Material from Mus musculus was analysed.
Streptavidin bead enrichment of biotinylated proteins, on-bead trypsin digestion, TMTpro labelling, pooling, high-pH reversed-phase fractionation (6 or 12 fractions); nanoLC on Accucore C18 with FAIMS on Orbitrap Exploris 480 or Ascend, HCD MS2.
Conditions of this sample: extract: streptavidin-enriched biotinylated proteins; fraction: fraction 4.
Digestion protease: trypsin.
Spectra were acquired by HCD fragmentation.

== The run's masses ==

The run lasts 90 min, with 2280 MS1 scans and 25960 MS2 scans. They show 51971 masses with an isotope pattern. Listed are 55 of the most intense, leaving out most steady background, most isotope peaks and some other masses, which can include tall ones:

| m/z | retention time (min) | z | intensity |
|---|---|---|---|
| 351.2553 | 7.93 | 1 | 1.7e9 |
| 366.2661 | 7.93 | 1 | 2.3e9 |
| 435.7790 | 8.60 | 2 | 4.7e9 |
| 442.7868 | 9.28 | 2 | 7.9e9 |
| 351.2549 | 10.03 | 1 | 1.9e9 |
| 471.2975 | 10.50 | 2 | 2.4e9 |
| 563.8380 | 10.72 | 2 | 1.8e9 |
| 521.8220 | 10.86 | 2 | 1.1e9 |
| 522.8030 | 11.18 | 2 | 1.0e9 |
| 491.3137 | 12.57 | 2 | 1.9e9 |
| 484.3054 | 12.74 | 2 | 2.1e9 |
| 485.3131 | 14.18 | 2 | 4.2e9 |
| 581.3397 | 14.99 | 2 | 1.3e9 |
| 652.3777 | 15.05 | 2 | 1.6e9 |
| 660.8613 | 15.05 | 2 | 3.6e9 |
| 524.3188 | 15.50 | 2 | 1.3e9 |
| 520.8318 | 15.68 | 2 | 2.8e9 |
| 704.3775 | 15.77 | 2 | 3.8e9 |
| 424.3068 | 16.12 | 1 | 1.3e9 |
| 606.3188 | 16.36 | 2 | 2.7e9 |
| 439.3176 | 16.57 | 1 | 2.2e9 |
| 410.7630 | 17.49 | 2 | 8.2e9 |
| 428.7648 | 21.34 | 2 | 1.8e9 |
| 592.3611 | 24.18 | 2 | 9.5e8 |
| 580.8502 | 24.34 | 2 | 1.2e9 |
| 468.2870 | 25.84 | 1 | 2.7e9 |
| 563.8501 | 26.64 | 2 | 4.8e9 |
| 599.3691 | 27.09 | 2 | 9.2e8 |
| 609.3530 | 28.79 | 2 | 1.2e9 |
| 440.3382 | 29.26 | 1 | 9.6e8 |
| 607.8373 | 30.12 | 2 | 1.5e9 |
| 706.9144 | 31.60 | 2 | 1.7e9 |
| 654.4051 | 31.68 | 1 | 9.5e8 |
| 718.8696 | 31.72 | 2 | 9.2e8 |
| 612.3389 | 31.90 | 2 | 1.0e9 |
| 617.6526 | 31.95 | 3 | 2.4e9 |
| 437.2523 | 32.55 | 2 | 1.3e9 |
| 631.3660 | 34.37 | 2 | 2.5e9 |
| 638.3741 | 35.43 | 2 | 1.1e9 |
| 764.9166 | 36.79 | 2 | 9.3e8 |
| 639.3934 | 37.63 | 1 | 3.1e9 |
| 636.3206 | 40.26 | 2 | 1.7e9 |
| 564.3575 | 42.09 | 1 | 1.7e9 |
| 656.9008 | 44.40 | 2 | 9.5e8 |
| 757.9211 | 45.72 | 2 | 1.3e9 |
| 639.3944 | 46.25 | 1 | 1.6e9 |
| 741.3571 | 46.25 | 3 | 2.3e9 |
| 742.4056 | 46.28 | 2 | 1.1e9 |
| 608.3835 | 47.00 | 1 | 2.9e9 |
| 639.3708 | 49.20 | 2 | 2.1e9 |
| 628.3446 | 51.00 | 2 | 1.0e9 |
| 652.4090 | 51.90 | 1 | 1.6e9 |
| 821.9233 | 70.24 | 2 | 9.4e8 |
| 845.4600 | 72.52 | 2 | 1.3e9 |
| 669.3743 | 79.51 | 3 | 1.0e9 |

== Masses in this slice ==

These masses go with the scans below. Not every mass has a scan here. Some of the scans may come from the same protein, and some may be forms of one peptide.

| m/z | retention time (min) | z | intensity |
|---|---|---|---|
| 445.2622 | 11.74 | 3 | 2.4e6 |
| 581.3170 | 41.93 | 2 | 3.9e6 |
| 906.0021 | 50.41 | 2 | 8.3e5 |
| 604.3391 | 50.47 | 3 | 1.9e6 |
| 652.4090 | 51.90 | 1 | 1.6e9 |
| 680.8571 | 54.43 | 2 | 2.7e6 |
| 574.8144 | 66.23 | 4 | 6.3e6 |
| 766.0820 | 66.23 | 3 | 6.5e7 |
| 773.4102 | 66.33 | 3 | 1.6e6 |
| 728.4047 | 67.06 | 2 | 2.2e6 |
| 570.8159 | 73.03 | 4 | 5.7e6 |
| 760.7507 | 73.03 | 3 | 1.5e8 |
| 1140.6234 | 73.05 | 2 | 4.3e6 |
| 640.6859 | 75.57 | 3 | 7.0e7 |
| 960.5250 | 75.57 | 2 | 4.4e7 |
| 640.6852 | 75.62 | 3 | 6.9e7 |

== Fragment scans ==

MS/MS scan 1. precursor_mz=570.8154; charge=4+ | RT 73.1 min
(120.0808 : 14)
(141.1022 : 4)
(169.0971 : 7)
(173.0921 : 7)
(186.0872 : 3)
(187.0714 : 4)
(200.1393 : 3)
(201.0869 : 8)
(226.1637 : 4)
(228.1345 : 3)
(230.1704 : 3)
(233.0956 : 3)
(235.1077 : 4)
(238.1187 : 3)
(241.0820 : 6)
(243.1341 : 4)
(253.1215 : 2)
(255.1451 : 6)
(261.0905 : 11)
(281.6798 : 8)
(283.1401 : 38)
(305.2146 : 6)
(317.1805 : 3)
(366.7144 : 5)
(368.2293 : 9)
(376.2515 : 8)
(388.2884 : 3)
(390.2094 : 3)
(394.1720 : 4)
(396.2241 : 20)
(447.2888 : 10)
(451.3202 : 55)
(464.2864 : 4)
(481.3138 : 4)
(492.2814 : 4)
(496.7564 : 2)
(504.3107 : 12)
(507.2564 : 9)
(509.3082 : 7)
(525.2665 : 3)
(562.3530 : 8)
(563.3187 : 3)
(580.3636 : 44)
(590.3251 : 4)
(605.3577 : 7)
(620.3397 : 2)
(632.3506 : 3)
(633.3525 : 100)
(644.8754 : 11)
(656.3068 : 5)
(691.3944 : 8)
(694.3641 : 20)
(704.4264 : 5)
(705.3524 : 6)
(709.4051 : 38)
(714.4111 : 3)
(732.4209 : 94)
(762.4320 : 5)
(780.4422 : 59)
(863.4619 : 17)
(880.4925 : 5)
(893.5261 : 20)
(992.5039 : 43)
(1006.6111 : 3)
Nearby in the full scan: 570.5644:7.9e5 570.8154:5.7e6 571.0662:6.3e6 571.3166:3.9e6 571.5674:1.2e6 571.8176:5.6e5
Peak assignments: 451.3202 -> y1 +K[TMTpro], 226.1637 -> y1^2, 580.3636 -> y2 +E, 709.4051 -> y3 +E, 780.4422 -> y4 +A, 893.5261 -> y5 +L, 1006.6111 -> y6 +L, 644.8754 -> y9^2 +PAN, 376.2515 -> b1 +[TMTpro]-A, 447.2888 -> b2 +A, 504.3107 -> b3 +G, 633.3525 -> b4 +E, 732.4209 -> b5 +V, 863.4619 -> b6 +M, 992.5039 -> b7 +E, 562.3530 -> y2-H2O, 281.6798 -> y2-H2O^2, 691.3944 -> y3-H2O, 762.4320 -> y4-H2O, 714.4111 -> b5-H2O, 605.3577 -> a4, 704.4264 -> a5, 141.1022 -> internal PA-CO, 169.0971 -> internal PA, 173.0921 -> internal AE-CO, 186.0872 -> internal AN, 187.0714 -> internal GE, 200.1393 -> internal NL-CO, 201.0869 -> internal AE, 228.1345 -> internal NL, 233.0956 -> internal ME-CO, 261.0905 -> internal ME, 283.1401 -> internal PAN, 396.2241 -> internal PANL, 509.3082 -> internal PANLL, 305.2146 -> cleaved tag
Peptide: [TMTpro]-AAGEVMEPANLLAEEK[TMTpro]
ID confidence: confident, 99%
Source protein: V-type proton ATPase subunit D (Atp6v1d, P57746)

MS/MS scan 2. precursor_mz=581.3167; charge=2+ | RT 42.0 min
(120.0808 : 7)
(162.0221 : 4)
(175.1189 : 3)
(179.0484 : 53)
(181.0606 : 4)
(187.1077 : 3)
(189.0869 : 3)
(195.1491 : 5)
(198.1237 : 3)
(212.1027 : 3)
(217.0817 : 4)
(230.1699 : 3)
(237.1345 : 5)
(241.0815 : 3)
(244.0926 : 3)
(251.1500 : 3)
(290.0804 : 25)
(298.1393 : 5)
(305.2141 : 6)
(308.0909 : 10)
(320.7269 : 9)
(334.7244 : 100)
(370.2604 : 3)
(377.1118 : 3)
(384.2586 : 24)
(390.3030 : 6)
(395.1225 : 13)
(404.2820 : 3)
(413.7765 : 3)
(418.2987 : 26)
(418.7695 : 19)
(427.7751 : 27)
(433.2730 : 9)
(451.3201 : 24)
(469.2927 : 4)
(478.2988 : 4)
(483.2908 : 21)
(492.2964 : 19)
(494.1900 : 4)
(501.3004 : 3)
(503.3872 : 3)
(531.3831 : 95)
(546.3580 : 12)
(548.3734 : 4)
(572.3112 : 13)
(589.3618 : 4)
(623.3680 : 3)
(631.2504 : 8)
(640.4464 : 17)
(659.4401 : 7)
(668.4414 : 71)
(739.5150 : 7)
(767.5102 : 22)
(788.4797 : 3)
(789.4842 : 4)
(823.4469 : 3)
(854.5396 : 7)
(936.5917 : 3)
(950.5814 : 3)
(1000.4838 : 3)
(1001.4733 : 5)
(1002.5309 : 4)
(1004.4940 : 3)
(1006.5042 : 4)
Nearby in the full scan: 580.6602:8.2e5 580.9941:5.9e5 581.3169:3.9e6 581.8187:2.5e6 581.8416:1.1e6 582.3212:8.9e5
Peak assignments: 179.0484 -> y1 +C[Carbamidomethyl], 308.0909 -> y2 +E, 395.1225 -> y3 +S, 494.1900 -> y4 +V, 631.2504 -> y5 +H, 418.2987 -> b1 +[TMTpro]-L, 531.3831 -> b2 +L, 668.4414 -> b3 +H, 767.5102 -> b4 +V, 384.2586 -> b4^2, 854.5396 -> b5 +S, 427.7751 -> b5^2, 492.2964 -> b6^2 +E, 290.0804 -> y2-H2O, 377.1118 -> y3-H2O, 418.7695 -> b5-H2O^2, 483.2908 -> b6-H2O^2, 390.3030 -> a1, 503.3872 -> a2, 640.4464 -> a3, 739.5150 -> a4, 572.3112 -> precursor-H2O^2, 187.1077 -> internal VS, 189.0869 -> internal SE-CO, 217.0817 -> internal SE, 237.1345 -> internal HV, 251.1500 -> internal LH, 305.2141 -> cleaved tag
Peptide: [TMTpro]-LLHVSEC[Carbamidomethyl]
ID confidence: confident, 99%
Source protein: Sodium/calcium exchanger 2 (Slc8a2, Q8K596)

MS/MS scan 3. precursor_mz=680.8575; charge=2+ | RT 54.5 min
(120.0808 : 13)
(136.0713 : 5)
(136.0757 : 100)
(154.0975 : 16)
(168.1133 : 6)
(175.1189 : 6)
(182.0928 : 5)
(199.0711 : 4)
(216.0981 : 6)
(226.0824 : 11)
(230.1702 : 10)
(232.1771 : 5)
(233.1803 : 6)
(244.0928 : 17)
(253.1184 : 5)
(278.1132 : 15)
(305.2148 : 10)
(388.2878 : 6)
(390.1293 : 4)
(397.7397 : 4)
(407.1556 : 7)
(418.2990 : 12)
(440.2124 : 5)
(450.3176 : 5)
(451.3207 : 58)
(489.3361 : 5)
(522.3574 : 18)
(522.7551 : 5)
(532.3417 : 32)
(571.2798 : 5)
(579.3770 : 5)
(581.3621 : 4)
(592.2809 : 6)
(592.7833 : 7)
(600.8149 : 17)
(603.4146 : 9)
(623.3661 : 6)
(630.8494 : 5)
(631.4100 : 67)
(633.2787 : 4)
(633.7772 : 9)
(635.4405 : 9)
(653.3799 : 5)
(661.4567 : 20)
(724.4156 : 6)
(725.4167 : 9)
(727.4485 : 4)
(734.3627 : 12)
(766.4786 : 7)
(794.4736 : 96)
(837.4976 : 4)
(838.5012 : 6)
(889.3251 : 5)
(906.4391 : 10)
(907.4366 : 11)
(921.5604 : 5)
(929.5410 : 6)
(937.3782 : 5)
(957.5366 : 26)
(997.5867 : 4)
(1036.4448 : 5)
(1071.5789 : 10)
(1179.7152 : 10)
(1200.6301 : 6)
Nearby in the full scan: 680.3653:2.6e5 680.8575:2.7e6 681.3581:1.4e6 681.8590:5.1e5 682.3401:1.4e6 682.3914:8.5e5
Peak assignments: 418.2990 -> b1 +[TMTpro]-I, 532.3417 -> b2 +N, 631.4100 -> b3 +V, 794.4736 -> b4 +Y, 957.5366 -> b5 +Y, 1071.5789 -> b6 +N, 1200.6301 -> b7 +E, 603.4146 -> a3, 766.4786 -> a4, 929.5410 -> a5, 216.0981 -> internal NE-CO, 226.0824 -> internal NE-H2O, 244.0928 -> internal NE, 278.1132 -> internal YN, 407.1556 -> internal YNE, 136.0757 -> Y immonium, 305.2148 -> cleaved tag
Peptide: [TMTpro]-INVYYNEAA
ID confidence: confident, 99%
Source protein: Tubulin beta-2A chain (Tubb2a, Q7TMM9)

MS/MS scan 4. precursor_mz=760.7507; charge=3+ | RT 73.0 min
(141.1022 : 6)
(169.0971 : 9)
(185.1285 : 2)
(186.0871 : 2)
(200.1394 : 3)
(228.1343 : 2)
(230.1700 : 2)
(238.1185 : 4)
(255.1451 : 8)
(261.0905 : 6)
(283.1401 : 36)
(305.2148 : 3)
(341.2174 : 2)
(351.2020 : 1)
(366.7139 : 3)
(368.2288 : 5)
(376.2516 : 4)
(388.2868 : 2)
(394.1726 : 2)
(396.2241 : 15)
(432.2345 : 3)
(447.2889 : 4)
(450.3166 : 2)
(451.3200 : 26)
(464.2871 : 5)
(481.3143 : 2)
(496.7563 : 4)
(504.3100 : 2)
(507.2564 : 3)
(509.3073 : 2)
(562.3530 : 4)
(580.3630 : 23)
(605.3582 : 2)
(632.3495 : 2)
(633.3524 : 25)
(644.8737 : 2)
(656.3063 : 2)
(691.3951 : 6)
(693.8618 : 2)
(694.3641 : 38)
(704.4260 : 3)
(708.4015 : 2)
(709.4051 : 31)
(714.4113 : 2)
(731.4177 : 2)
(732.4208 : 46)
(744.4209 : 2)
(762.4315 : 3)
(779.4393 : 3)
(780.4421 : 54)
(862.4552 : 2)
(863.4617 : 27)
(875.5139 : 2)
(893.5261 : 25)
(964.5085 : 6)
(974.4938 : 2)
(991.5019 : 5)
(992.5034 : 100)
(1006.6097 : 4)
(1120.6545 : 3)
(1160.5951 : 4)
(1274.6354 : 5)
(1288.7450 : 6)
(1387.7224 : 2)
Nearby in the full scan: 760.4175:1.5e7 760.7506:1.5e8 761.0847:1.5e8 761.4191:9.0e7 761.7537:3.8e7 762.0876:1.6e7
The same neutral mass as scan 1, at another charge and at about the same time. Shared peaks include that scan's b7, y1, y2, y3, y4, y5, y6 and y9^2.
Peak assignments: 451.3200 -> y1 +K[TMTpro], 580.3630 -> y2 +E, 709.4051 -> y3 +E, 780.4421 -> y4 +A, 893.5261 -> y5 +L, 1006.6097 -> y6 +L, 1120.6545 -> y7 +N, 1288.7450 -> y9 +PA, 644.8737 -> y9^2, 376.2516 -> b1 +[TMTpro]-A, 447.2889 -> b2 +A, 504.3100 -> b3 +G, 633.3524 -> b4 +E, 732.4208 -> b5 +V, 863.4617 -> b6 +M, 992.5034 -> b7 +E, 1160.5951 -> b9 +PA, 1274.6354 -> b10 +N, 1387.7224 -> b11 +L, 562.3530 -> y2-H2O, 691.3951 -> y3-H2O, 762.4315 -> y4-H2O, 875.5139 -> y5-H2O, 714.4113 -> b5-H2O, 974.4938 -> b7-H2O, 605.3582 -> a4, 704.4260 -> a5, 964.5085 -> a7, 141.1022 -> internal PA-CO, 169.0971 -> internal PA, 185.1285 -> internal LA, 186.0871 -> internal AN, 200.1394 -> internal NL-CO, 228.1343 -> internal NL, 261.0905 -> internal ME, 283.1401 -> internal PAN, 341.2174 -> internal NLL, 396.2241 -> internal PANL, 509.3073 -> internal PANLL, 305.2148 -> cleaved tag
Peptide: [TMTpro]-AAGEVMEPANLLAEEK[TMTpro]
ID confidence: confident, 99%
Source protein: V-type proton ATPase subunit D (Atp6v1d, P57746)

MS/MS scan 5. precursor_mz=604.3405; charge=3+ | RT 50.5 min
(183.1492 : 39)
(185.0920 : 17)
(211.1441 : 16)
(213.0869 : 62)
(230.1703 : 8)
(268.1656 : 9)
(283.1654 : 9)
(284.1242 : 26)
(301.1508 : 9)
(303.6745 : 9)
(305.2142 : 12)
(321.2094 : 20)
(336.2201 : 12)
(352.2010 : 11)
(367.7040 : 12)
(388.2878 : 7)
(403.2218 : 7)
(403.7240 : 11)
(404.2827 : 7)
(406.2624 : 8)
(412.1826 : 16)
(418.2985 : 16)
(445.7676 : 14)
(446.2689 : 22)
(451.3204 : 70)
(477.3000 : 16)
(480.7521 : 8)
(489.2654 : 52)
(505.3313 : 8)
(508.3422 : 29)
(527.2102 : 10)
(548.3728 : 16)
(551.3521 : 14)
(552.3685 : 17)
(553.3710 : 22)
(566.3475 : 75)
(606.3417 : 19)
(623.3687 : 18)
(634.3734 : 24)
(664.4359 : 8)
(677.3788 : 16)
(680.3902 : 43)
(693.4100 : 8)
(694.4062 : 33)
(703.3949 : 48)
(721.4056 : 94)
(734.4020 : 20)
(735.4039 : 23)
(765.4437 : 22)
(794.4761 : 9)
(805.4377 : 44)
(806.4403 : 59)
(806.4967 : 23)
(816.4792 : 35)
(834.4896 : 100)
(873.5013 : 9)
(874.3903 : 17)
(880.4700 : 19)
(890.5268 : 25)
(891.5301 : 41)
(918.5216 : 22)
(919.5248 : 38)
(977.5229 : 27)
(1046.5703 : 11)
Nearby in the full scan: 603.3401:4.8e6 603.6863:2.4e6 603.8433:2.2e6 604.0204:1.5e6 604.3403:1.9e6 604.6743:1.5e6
Peak assignments: 451.3204 -> y1 +K[TMTpro], 566.3475 -> y2 +D, 694.4062 -> y3 +Q, 765.4437 -> y4 +A, 880.4700 -> y5 +D, 977.5229 -> y6 +P, 489.2654 -> y6^2, 418.2985 -> b1 +[TMTpro]-L, 505.3313 -> b2 +S, 634.3734 -> b3 +E, 721.4056 -> b4 +S, 834.4896 -> b5 +L, 1046.5703 -> b7 +PD, 677.3788 -> y3-NH3, 480.7521 -> y6-NH3^2, 703.3949 -> b4-H2O, 816.4792 -> b5-H2O, 693.4100 -> a4, 806.4967 -> a5, 183.1492 -> internal LP-CO, 185.0920 -> internal PD-CO, 211.1441 -> internal LP, 213.0869 -> internal PD, 284.1242 -> internal PDA, 412.1826 -> internal PDAQ, 527.2102 -> internal PDAQD, 305.2142 -> cleaved tag
Peptide: [TMTpro]-LSESLPDAQDK[TMTpro]
ID confidence: confident, 99%
Source protein: Tyrosine-protein kinase Mer (Mertk, Q60805)

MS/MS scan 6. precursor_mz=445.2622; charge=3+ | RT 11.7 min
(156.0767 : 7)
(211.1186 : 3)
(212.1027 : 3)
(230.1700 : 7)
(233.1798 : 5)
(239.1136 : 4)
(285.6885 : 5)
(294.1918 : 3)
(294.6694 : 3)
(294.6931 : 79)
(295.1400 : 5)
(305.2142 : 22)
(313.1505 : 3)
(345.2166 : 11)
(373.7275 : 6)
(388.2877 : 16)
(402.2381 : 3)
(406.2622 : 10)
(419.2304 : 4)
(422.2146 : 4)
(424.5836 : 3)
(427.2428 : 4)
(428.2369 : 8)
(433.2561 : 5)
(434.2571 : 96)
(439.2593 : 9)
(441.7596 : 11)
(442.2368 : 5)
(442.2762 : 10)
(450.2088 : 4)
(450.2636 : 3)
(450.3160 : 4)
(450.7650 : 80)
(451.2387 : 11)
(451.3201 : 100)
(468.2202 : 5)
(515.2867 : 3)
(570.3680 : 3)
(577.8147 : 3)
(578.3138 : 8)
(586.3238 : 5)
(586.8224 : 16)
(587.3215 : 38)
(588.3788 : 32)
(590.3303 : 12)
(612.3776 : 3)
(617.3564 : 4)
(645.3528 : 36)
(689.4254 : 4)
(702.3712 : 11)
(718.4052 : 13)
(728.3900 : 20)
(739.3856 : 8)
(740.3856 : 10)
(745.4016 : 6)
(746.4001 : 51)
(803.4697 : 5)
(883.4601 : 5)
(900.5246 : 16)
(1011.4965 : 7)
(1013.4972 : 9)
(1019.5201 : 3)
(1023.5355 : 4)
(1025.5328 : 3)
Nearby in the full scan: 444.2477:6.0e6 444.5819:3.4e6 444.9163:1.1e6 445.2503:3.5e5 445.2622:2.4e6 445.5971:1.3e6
Peak assignments: 451.3201 -> y1 +K[TMTpro], 588.3788 -> y2 +H, 294.6931 -> y2^2, 689.4254 -> y3 +T, 345.2166 -> y3^2, 373.7275 -> y4^2 +G, 803.4697 -> y5 +G, 402.2381 -> y5^2, 900.5246 -> y6 +P, 450.7650 -> y6^2, 434.2571 -> b1 +[TMTpro]-E, 645.3528 -> b4 +PGG, 746.4001 -> b5 +T, 883.4601 -> b6 +H, 442.2368 -> b6^2, 570.3680 -> y2-H2O, 441.7596 -> y6-H2O^2, 728.3900 -> b5-H2O, 406.2622 -> a1, 617.3564 -> a4, 718.4052 -> a5, 439.2593 -> precursor-H2O^3, 211.1186 -> internal TH-CO, 212.1027 -> internal PGG, 239.1136 -> internal TH, 313.1505 -> internal PGGT, 450.2088 -> internal PGGTH, 305.2142 -> cleaved tag
Peptide: [TMTpro]-EPGGTHK[TMTpro]
ID confidence: confident, 99%
Source protein: Multifunctional protein CAD (Cad, B2RQC6)

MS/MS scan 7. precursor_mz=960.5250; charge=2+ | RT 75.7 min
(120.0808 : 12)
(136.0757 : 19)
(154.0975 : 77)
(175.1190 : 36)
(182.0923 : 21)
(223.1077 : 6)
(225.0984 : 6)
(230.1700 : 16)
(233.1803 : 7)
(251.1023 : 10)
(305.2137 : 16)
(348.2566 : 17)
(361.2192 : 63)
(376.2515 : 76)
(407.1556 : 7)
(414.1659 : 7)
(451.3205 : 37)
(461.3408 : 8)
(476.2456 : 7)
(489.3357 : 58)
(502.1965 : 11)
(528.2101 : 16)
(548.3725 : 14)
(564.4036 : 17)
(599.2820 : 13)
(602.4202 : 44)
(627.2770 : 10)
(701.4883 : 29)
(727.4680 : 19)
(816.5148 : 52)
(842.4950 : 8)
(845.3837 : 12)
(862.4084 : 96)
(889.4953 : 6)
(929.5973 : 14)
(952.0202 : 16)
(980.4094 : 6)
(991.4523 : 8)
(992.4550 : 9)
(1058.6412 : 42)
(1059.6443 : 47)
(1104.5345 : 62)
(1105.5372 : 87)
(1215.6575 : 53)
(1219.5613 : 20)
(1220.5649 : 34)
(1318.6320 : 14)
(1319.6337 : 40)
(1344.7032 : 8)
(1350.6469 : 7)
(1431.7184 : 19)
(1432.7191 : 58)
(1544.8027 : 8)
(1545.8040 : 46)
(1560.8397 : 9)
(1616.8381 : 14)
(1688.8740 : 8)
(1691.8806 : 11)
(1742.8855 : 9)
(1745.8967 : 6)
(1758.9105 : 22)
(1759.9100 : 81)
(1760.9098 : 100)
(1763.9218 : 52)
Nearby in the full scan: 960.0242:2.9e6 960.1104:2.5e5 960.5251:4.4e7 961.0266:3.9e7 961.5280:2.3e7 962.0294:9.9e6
Peak assignments: 175.1190 -> y1 +R, 361.2192 -> y3 +SV, 476.2456 -> y4 +D, 862.4084 -> y8, 991.4523 -> y9 +E, 1104.5345 -> y10 +L, 1219.5613 -> y11 +D, 1318.6320 -> y12 +V, 1431.7184 -> y13 +L, 1544.8027 -> y14 +I, 376.2515 -> b1 +[TMTpro]-A, 489.3357 -> b2 +I, 602.4202 -> b3 +L, 701.4883 -> b4 +V, 816.5148 -> b5 +D, 929.5973 -> b6 +L, 1058.6412 -> b7 +E, 845.3837 -> y8-NH3, 348.2566 -> a1, 461.3408 -> a2, 952.0202 -> precursor-NH3^2, 502.1965 -> internal PGTMD, 305.2137 -> cleaved tag, 992.4550 -> y9 isotope, 1059.6443 -> b7 isotope
Peptide: [TMTpro]-AILVDLEPGTMDSVR
ID confidence: confident, 99%
Source protein: Tubulin beta-2A chain (Tubb2a, Q7TMM9) (or a close relative)

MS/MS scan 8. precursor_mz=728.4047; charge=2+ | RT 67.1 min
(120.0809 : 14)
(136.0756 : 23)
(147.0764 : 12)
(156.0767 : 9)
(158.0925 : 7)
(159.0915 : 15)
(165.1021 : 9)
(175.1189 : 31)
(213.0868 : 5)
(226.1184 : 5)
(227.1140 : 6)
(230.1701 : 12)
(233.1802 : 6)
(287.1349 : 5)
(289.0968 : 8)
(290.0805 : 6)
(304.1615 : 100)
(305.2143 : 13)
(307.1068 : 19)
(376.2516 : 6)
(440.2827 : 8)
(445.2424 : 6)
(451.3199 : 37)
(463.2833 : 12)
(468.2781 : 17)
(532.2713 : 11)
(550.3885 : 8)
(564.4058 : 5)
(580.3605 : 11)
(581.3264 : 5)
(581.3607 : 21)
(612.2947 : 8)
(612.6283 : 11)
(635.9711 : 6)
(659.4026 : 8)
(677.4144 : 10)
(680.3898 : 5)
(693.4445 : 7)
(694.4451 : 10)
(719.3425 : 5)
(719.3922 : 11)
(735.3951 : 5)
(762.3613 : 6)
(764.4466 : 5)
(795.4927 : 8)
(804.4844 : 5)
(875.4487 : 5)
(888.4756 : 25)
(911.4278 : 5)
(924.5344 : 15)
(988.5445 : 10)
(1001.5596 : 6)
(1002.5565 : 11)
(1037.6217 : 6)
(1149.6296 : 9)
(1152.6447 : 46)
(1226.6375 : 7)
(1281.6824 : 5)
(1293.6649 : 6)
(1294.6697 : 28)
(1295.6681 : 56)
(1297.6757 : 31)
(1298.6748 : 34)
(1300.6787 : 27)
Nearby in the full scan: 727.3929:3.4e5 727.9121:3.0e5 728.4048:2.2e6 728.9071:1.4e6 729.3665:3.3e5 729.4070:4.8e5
Peak assignments: 175.1189 -> y1 +R, 304.1615 -> y2 +E, 532.2713 -> y4 +LD, 762.3613 -> y6 +TE, 875.4487 -> y7 +I, 468.2781 -> b1 +[TMTpro]-Y, 581.3607 -> b2 +I, 694.4451 -> b3 +I, 795.4927 -> b4 +T, 924.5344 -> b5 +E, 1037.6217 -> b6 +L, 1152.6447 -> b7 +D, 1281.6824 -> b8 +E, 158.0925 -> y1-NH3, 287.1349 -> y2-NH3, 440.2827 -> a1, 719.3922 -> precursor-H2O^2, 136.0756 -> Y immonium, 305.2143 -> cleaved tag
Peptide: [TMTpro]-YIITELDER
ID confidence: confident, 99%
Source protein: V-type proton ATPase subunit D (Atp6v1d, P57746)

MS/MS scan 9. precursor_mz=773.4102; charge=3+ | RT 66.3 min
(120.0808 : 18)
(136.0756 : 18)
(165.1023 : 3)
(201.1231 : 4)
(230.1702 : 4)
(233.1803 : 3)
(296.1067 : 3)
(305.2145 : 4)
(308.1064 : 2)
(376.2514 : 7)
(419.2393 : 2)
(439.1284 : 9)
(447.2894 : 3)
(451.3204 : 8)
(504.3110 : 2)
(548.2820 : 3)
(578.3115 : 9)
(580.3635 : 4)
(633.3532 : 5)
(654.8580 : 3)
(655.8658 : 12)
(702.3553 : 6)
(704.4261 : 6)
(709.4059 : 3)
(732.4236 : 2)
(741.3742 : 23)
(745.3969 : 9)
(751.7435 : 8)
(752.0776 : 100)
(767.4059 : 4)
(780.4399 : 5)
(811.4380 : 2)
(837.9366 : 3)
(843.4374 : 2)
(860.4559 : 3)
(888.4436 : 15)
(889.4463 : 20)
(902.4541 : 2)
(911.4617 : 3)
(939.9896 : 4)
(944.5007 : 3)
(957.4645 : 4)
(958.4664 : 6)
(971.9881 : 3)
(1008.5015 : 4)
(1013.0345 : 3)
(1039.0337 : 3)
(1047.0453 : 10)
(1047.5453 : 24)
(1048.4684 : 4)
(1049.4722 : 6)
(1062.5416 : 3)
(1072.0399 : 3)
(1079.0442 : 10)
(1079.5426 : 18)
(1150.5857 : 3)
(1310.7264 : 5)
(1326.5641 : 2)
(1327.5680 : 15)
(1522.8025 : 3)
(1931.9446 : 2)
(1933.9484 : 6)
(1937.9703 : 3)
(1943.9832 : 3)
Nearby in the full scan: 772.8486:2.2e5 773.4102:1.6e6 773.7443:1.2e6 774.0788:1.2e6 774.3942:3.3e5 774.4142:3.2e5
Peak assignments: none made
Peptide: unassigned

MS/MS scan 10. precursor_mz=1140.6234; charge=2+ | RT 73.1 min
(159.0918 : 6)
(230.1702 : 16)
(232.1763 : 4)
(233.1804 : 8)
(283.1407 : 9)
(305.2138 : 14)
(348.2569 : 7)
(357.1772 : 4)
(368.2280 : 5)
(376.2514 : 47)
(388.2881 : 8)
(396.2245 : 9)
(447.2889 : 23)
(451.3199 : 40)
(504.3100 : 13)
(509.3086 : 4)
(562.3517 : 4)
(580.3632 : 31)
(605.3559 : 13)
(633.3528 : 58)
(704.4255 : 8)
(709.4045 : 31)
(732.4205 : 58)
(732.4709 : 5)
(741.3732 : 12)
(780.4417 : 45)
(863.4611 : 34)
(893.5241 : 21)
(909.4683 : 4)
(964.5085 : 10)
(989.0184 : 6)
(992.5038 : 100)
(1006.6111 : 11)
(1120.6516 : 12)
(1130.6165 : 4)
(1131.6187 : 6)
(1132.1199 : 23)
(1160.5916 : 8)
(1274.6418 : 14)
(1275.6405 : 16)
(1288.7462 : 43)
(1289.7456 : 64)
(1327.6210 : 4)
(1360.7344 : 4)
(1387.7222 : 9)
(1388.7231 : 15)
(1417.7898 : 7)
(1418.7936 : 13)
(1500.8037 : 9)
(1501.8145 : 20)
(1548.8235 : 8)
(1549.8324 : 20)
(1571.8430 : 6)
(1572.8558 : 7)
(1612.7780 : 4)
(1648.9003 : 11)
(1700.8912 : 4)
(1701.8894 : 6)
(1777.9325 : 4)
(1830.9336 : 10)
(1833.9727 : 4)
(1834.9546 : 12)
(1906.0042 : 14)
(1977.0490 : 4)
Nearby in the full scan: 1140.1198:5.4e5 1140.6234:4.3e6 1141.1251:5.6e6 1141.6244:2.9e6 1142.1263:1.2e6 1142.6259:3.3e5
Same neutral mass as scan 1, in a different charge state and at about the same time. Shared peaks include scan 1's b6, b7, y1, y2, y3, y4, y5 and y6.
Peak assignments: 451.3199 -> y1 +K[TMTpro], 580.3632 -> y2 +E, 709.4045 -> y3 +E, 780.4417 -> y4 +A, 893.5241 -> y5 +L, 1006.6111 -> y6 +L, 1120.6516 -> y7 +N, 1288.7462 -> y9 +PA, 1417.7898 -> y10 +E, 1548.8235 -> y11 +M, 1833.9727 -> y14 +GEV, 376.2514 -> b1 +[TMTpro]-A, 447.2889 -> b2 +A, 504.3100 -> b3 +G, 633.3528 -> b4 +E, 732.4205 -> b5 +V, 863.4611 -> b6 +M, 992.5038 -> b7 +E, 1160.5916 -> b9 +PA, 1274.6418 -> b10 +N, 1387.7222 -> b11 +L, 1500.8037 -> b12 +L, 1571.8430 -> b13 +A, 1700.8912 -> b14 +E, 562.3517 -> y2-H2O, 348.2569 -> a1, 605.3559 -> a4, 704.4255 -> a5, 964.5085 -> a7, 1131.6187 -> precursor-H2O^2, 1132.1199 -> precursor-NH3^2, 283.1407 -> internal PAN, 357.1772 -> internal AGEV, 396.2245 -> internal PANL, 509.3086 -> internal PANLL, 305.2138 -> cleaved tag, 1275.6405 -> b10 isotope, 1289.7456 -> y9 isotope, 1572.8558 -> b13 isotope, 1701.8894 -> b14 isotope
Peptide: [TMTpro]-AAGEVMEPANLLAEEK[TMTpro]
ID confidence: confident, 99%
Source protein: V-type proton ATPase subunit D (Atp6v1d, P57746)

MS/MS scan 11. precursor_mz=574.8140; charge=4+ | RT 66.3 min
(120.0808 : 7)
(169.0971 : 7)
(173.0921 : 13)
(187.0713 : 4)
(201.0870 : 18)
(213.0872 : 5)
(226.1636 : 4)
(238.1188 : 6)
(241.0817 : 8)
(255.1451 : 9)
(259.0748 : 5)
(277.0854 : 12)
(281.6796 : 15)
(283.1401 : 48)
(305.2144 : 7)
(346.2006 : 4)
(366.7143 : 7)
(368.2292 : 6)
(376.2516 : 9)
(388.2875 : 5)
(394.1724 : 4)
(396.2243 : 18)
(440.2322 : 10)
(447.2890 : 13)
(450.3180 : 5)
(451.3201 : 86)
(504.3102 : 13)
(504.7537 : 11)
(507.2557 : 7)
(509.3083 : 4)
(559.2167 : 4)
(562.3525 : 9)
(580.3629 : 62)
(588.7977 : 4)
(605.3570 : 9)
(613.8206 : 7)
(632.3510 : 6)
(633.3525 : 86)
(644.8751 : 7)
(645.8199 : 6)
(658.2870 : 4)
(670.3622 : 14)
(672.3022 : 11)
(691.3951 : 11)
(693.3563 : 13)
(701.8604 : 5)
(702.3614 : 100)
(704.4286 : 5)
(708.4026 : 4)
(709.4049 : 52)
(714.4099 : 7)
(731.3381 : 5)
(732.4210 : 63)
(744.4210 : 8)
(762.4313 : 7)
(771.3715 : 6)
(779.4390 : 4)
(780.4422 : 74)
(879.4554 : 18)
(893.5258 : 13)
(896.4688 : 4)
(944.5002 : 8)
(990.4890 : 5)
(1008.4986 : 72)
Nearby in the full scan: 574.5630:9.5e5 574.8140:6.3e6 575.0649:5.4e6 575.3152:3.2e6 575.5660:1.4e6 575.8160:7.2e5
Relative to scan 1, the neutral mass is about 15.99 Da heavier. Shared peaks include that scan's b5, y1, y1^2, y2, y3, y4, y5 and y9^2. Shifted by that mass: scan 1's b6 to 879.4554, b7 to 1008.4986.
Peak assignments: 451.3201 -> y1 +K[TMTpro], 226.1636 -> y1^2, 580.3629 -> y2 +E, 709.4049 -> y3 +E, 780.4422 -> y4 +A, 893.5258 -> y5 +L, 644.8751 -> y9^2, 376.2516 -> b1 +[TMTpro]-A, 447.2890 -> b2 +A, 504.3102 -> b3 +G, 633.3525 -> b4 +E, 732.4210 -> b5 +V, 879.4554 -> b6 +M[Oxidation], 1008.4986 -> b7 +E, 562.3525 -> y2-H2O, 281.6796 -> y2-H2O^2, 691.3951 -> y3-H2O, 346.2006 -> y3-H2O^2, 762.4313 -> y4-H2O, 714.4099 -> b5-H2O, 944.5002 -> b7-CH4SO, 990.4890 -> b7-H2O, 605.3570 -> a4, 704.4286 -> a5, 169.0971 -> internal PA, 173.0921 -> internal AE-CO, 187.0713 -> internal GE, 201.0870 -> internal AE, 259.0748 -> internal M[Oxidation]E-H2O, 277.0854 -> internal M[Oxidation]E, 283.1401 -> internal PAN, 396.2243 -> internal PANL, 509.3083 -> internal PANLL, 305.2144 -> cleaved tag
Peptide: [TMTpro]-AAGEVM[Oxidation]EPANLLAEEK[TMTpro]
ID confidence: confident, 99%
Source protein: V-type proton ATPase subunit D (Atp6v1d, P57746)

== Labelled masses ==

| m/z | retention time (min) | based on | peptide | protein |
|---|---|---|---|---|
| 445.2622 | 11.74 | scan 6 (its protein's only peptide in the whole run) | [TMTpro]-EPGGTHK[TMTpro] | Cad (rests on one peptide) |
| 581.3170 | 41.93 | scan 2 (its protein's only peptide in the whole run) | [TMTpro]-LLHVSEC[Carbamidomethyl] | Slc8a2 (rests on one peptide) |
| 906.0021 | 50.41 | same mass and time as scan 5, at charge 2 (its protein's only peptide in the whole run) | [TMTpro]-LSESLPDAQDK[TMTpro] | Mertk (rests on one peptide) |
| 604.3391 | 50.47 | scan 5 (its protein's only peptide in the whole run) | [TMTpro]-LSESLPDAQDK[TMTpro] | Mertk (rests on one peptide) |
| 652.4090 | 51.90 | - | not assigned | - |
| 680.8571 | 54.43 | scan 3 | [TMTpro]-INVYYNEAA | Tubb2a |
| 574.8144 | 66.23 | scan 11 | [TMTpro]-AAGEVM[Oxidation]EPANLLAEEK[TMTpro] | Atp6v1d |
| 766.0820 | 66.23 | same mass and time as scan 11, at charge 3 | [TMTpro]-AAGEVM[Oxidation]EPANLLAEEK[TMTpro] | Atp6v1d |
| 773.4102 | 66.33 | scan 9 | not assigned | - |
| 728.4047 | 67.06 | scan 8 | [TMTpro]-YIITELDER | Atp6v1d |
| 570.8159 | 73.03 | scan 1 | [TMTpro]-AAGEVMEPANLLAEEK[TMTpro] | Atp6v1d |
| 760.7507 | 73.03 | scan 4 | [TMTpro]-AAGEVMEPANLLAEEK[TMTpro] | Atp6v1d |
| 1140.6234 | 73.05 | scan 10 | [TMTpro]-AAGEVMEPANLLAEEK[TMTpro] | Atp6v1d |
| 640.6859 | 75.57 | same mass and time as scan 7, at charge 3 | [TMTpro]-AILVDLEPGTMDSVR | Tubb2a (or a close relative) |
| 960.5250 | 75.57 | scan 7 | [TMTpro]-AILVDLEPGTMDSVR | Tubb2a (or a close relative) |
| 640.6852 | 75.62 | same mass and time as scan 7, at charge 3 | [TMTpro]-AILVDLEPGTMDSVR | Tubb2a (or a close relative) |

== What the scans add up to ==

- Scans 1, 4, 8, 10 and 11: 2 peptides of V-type proton ATPase subunit D (Atp6v1d, P57746). These scans cover residues 186-194 and 225-240 of its 247 residues.
- Scans 3 and 7: 2 peptides of Tubulin beta-2A chain (Tubb2a, Q7TMM9). These scans cover residues 47-55 and 63-77 of its 445 residues. 1 of the peptides could also come from a close relative.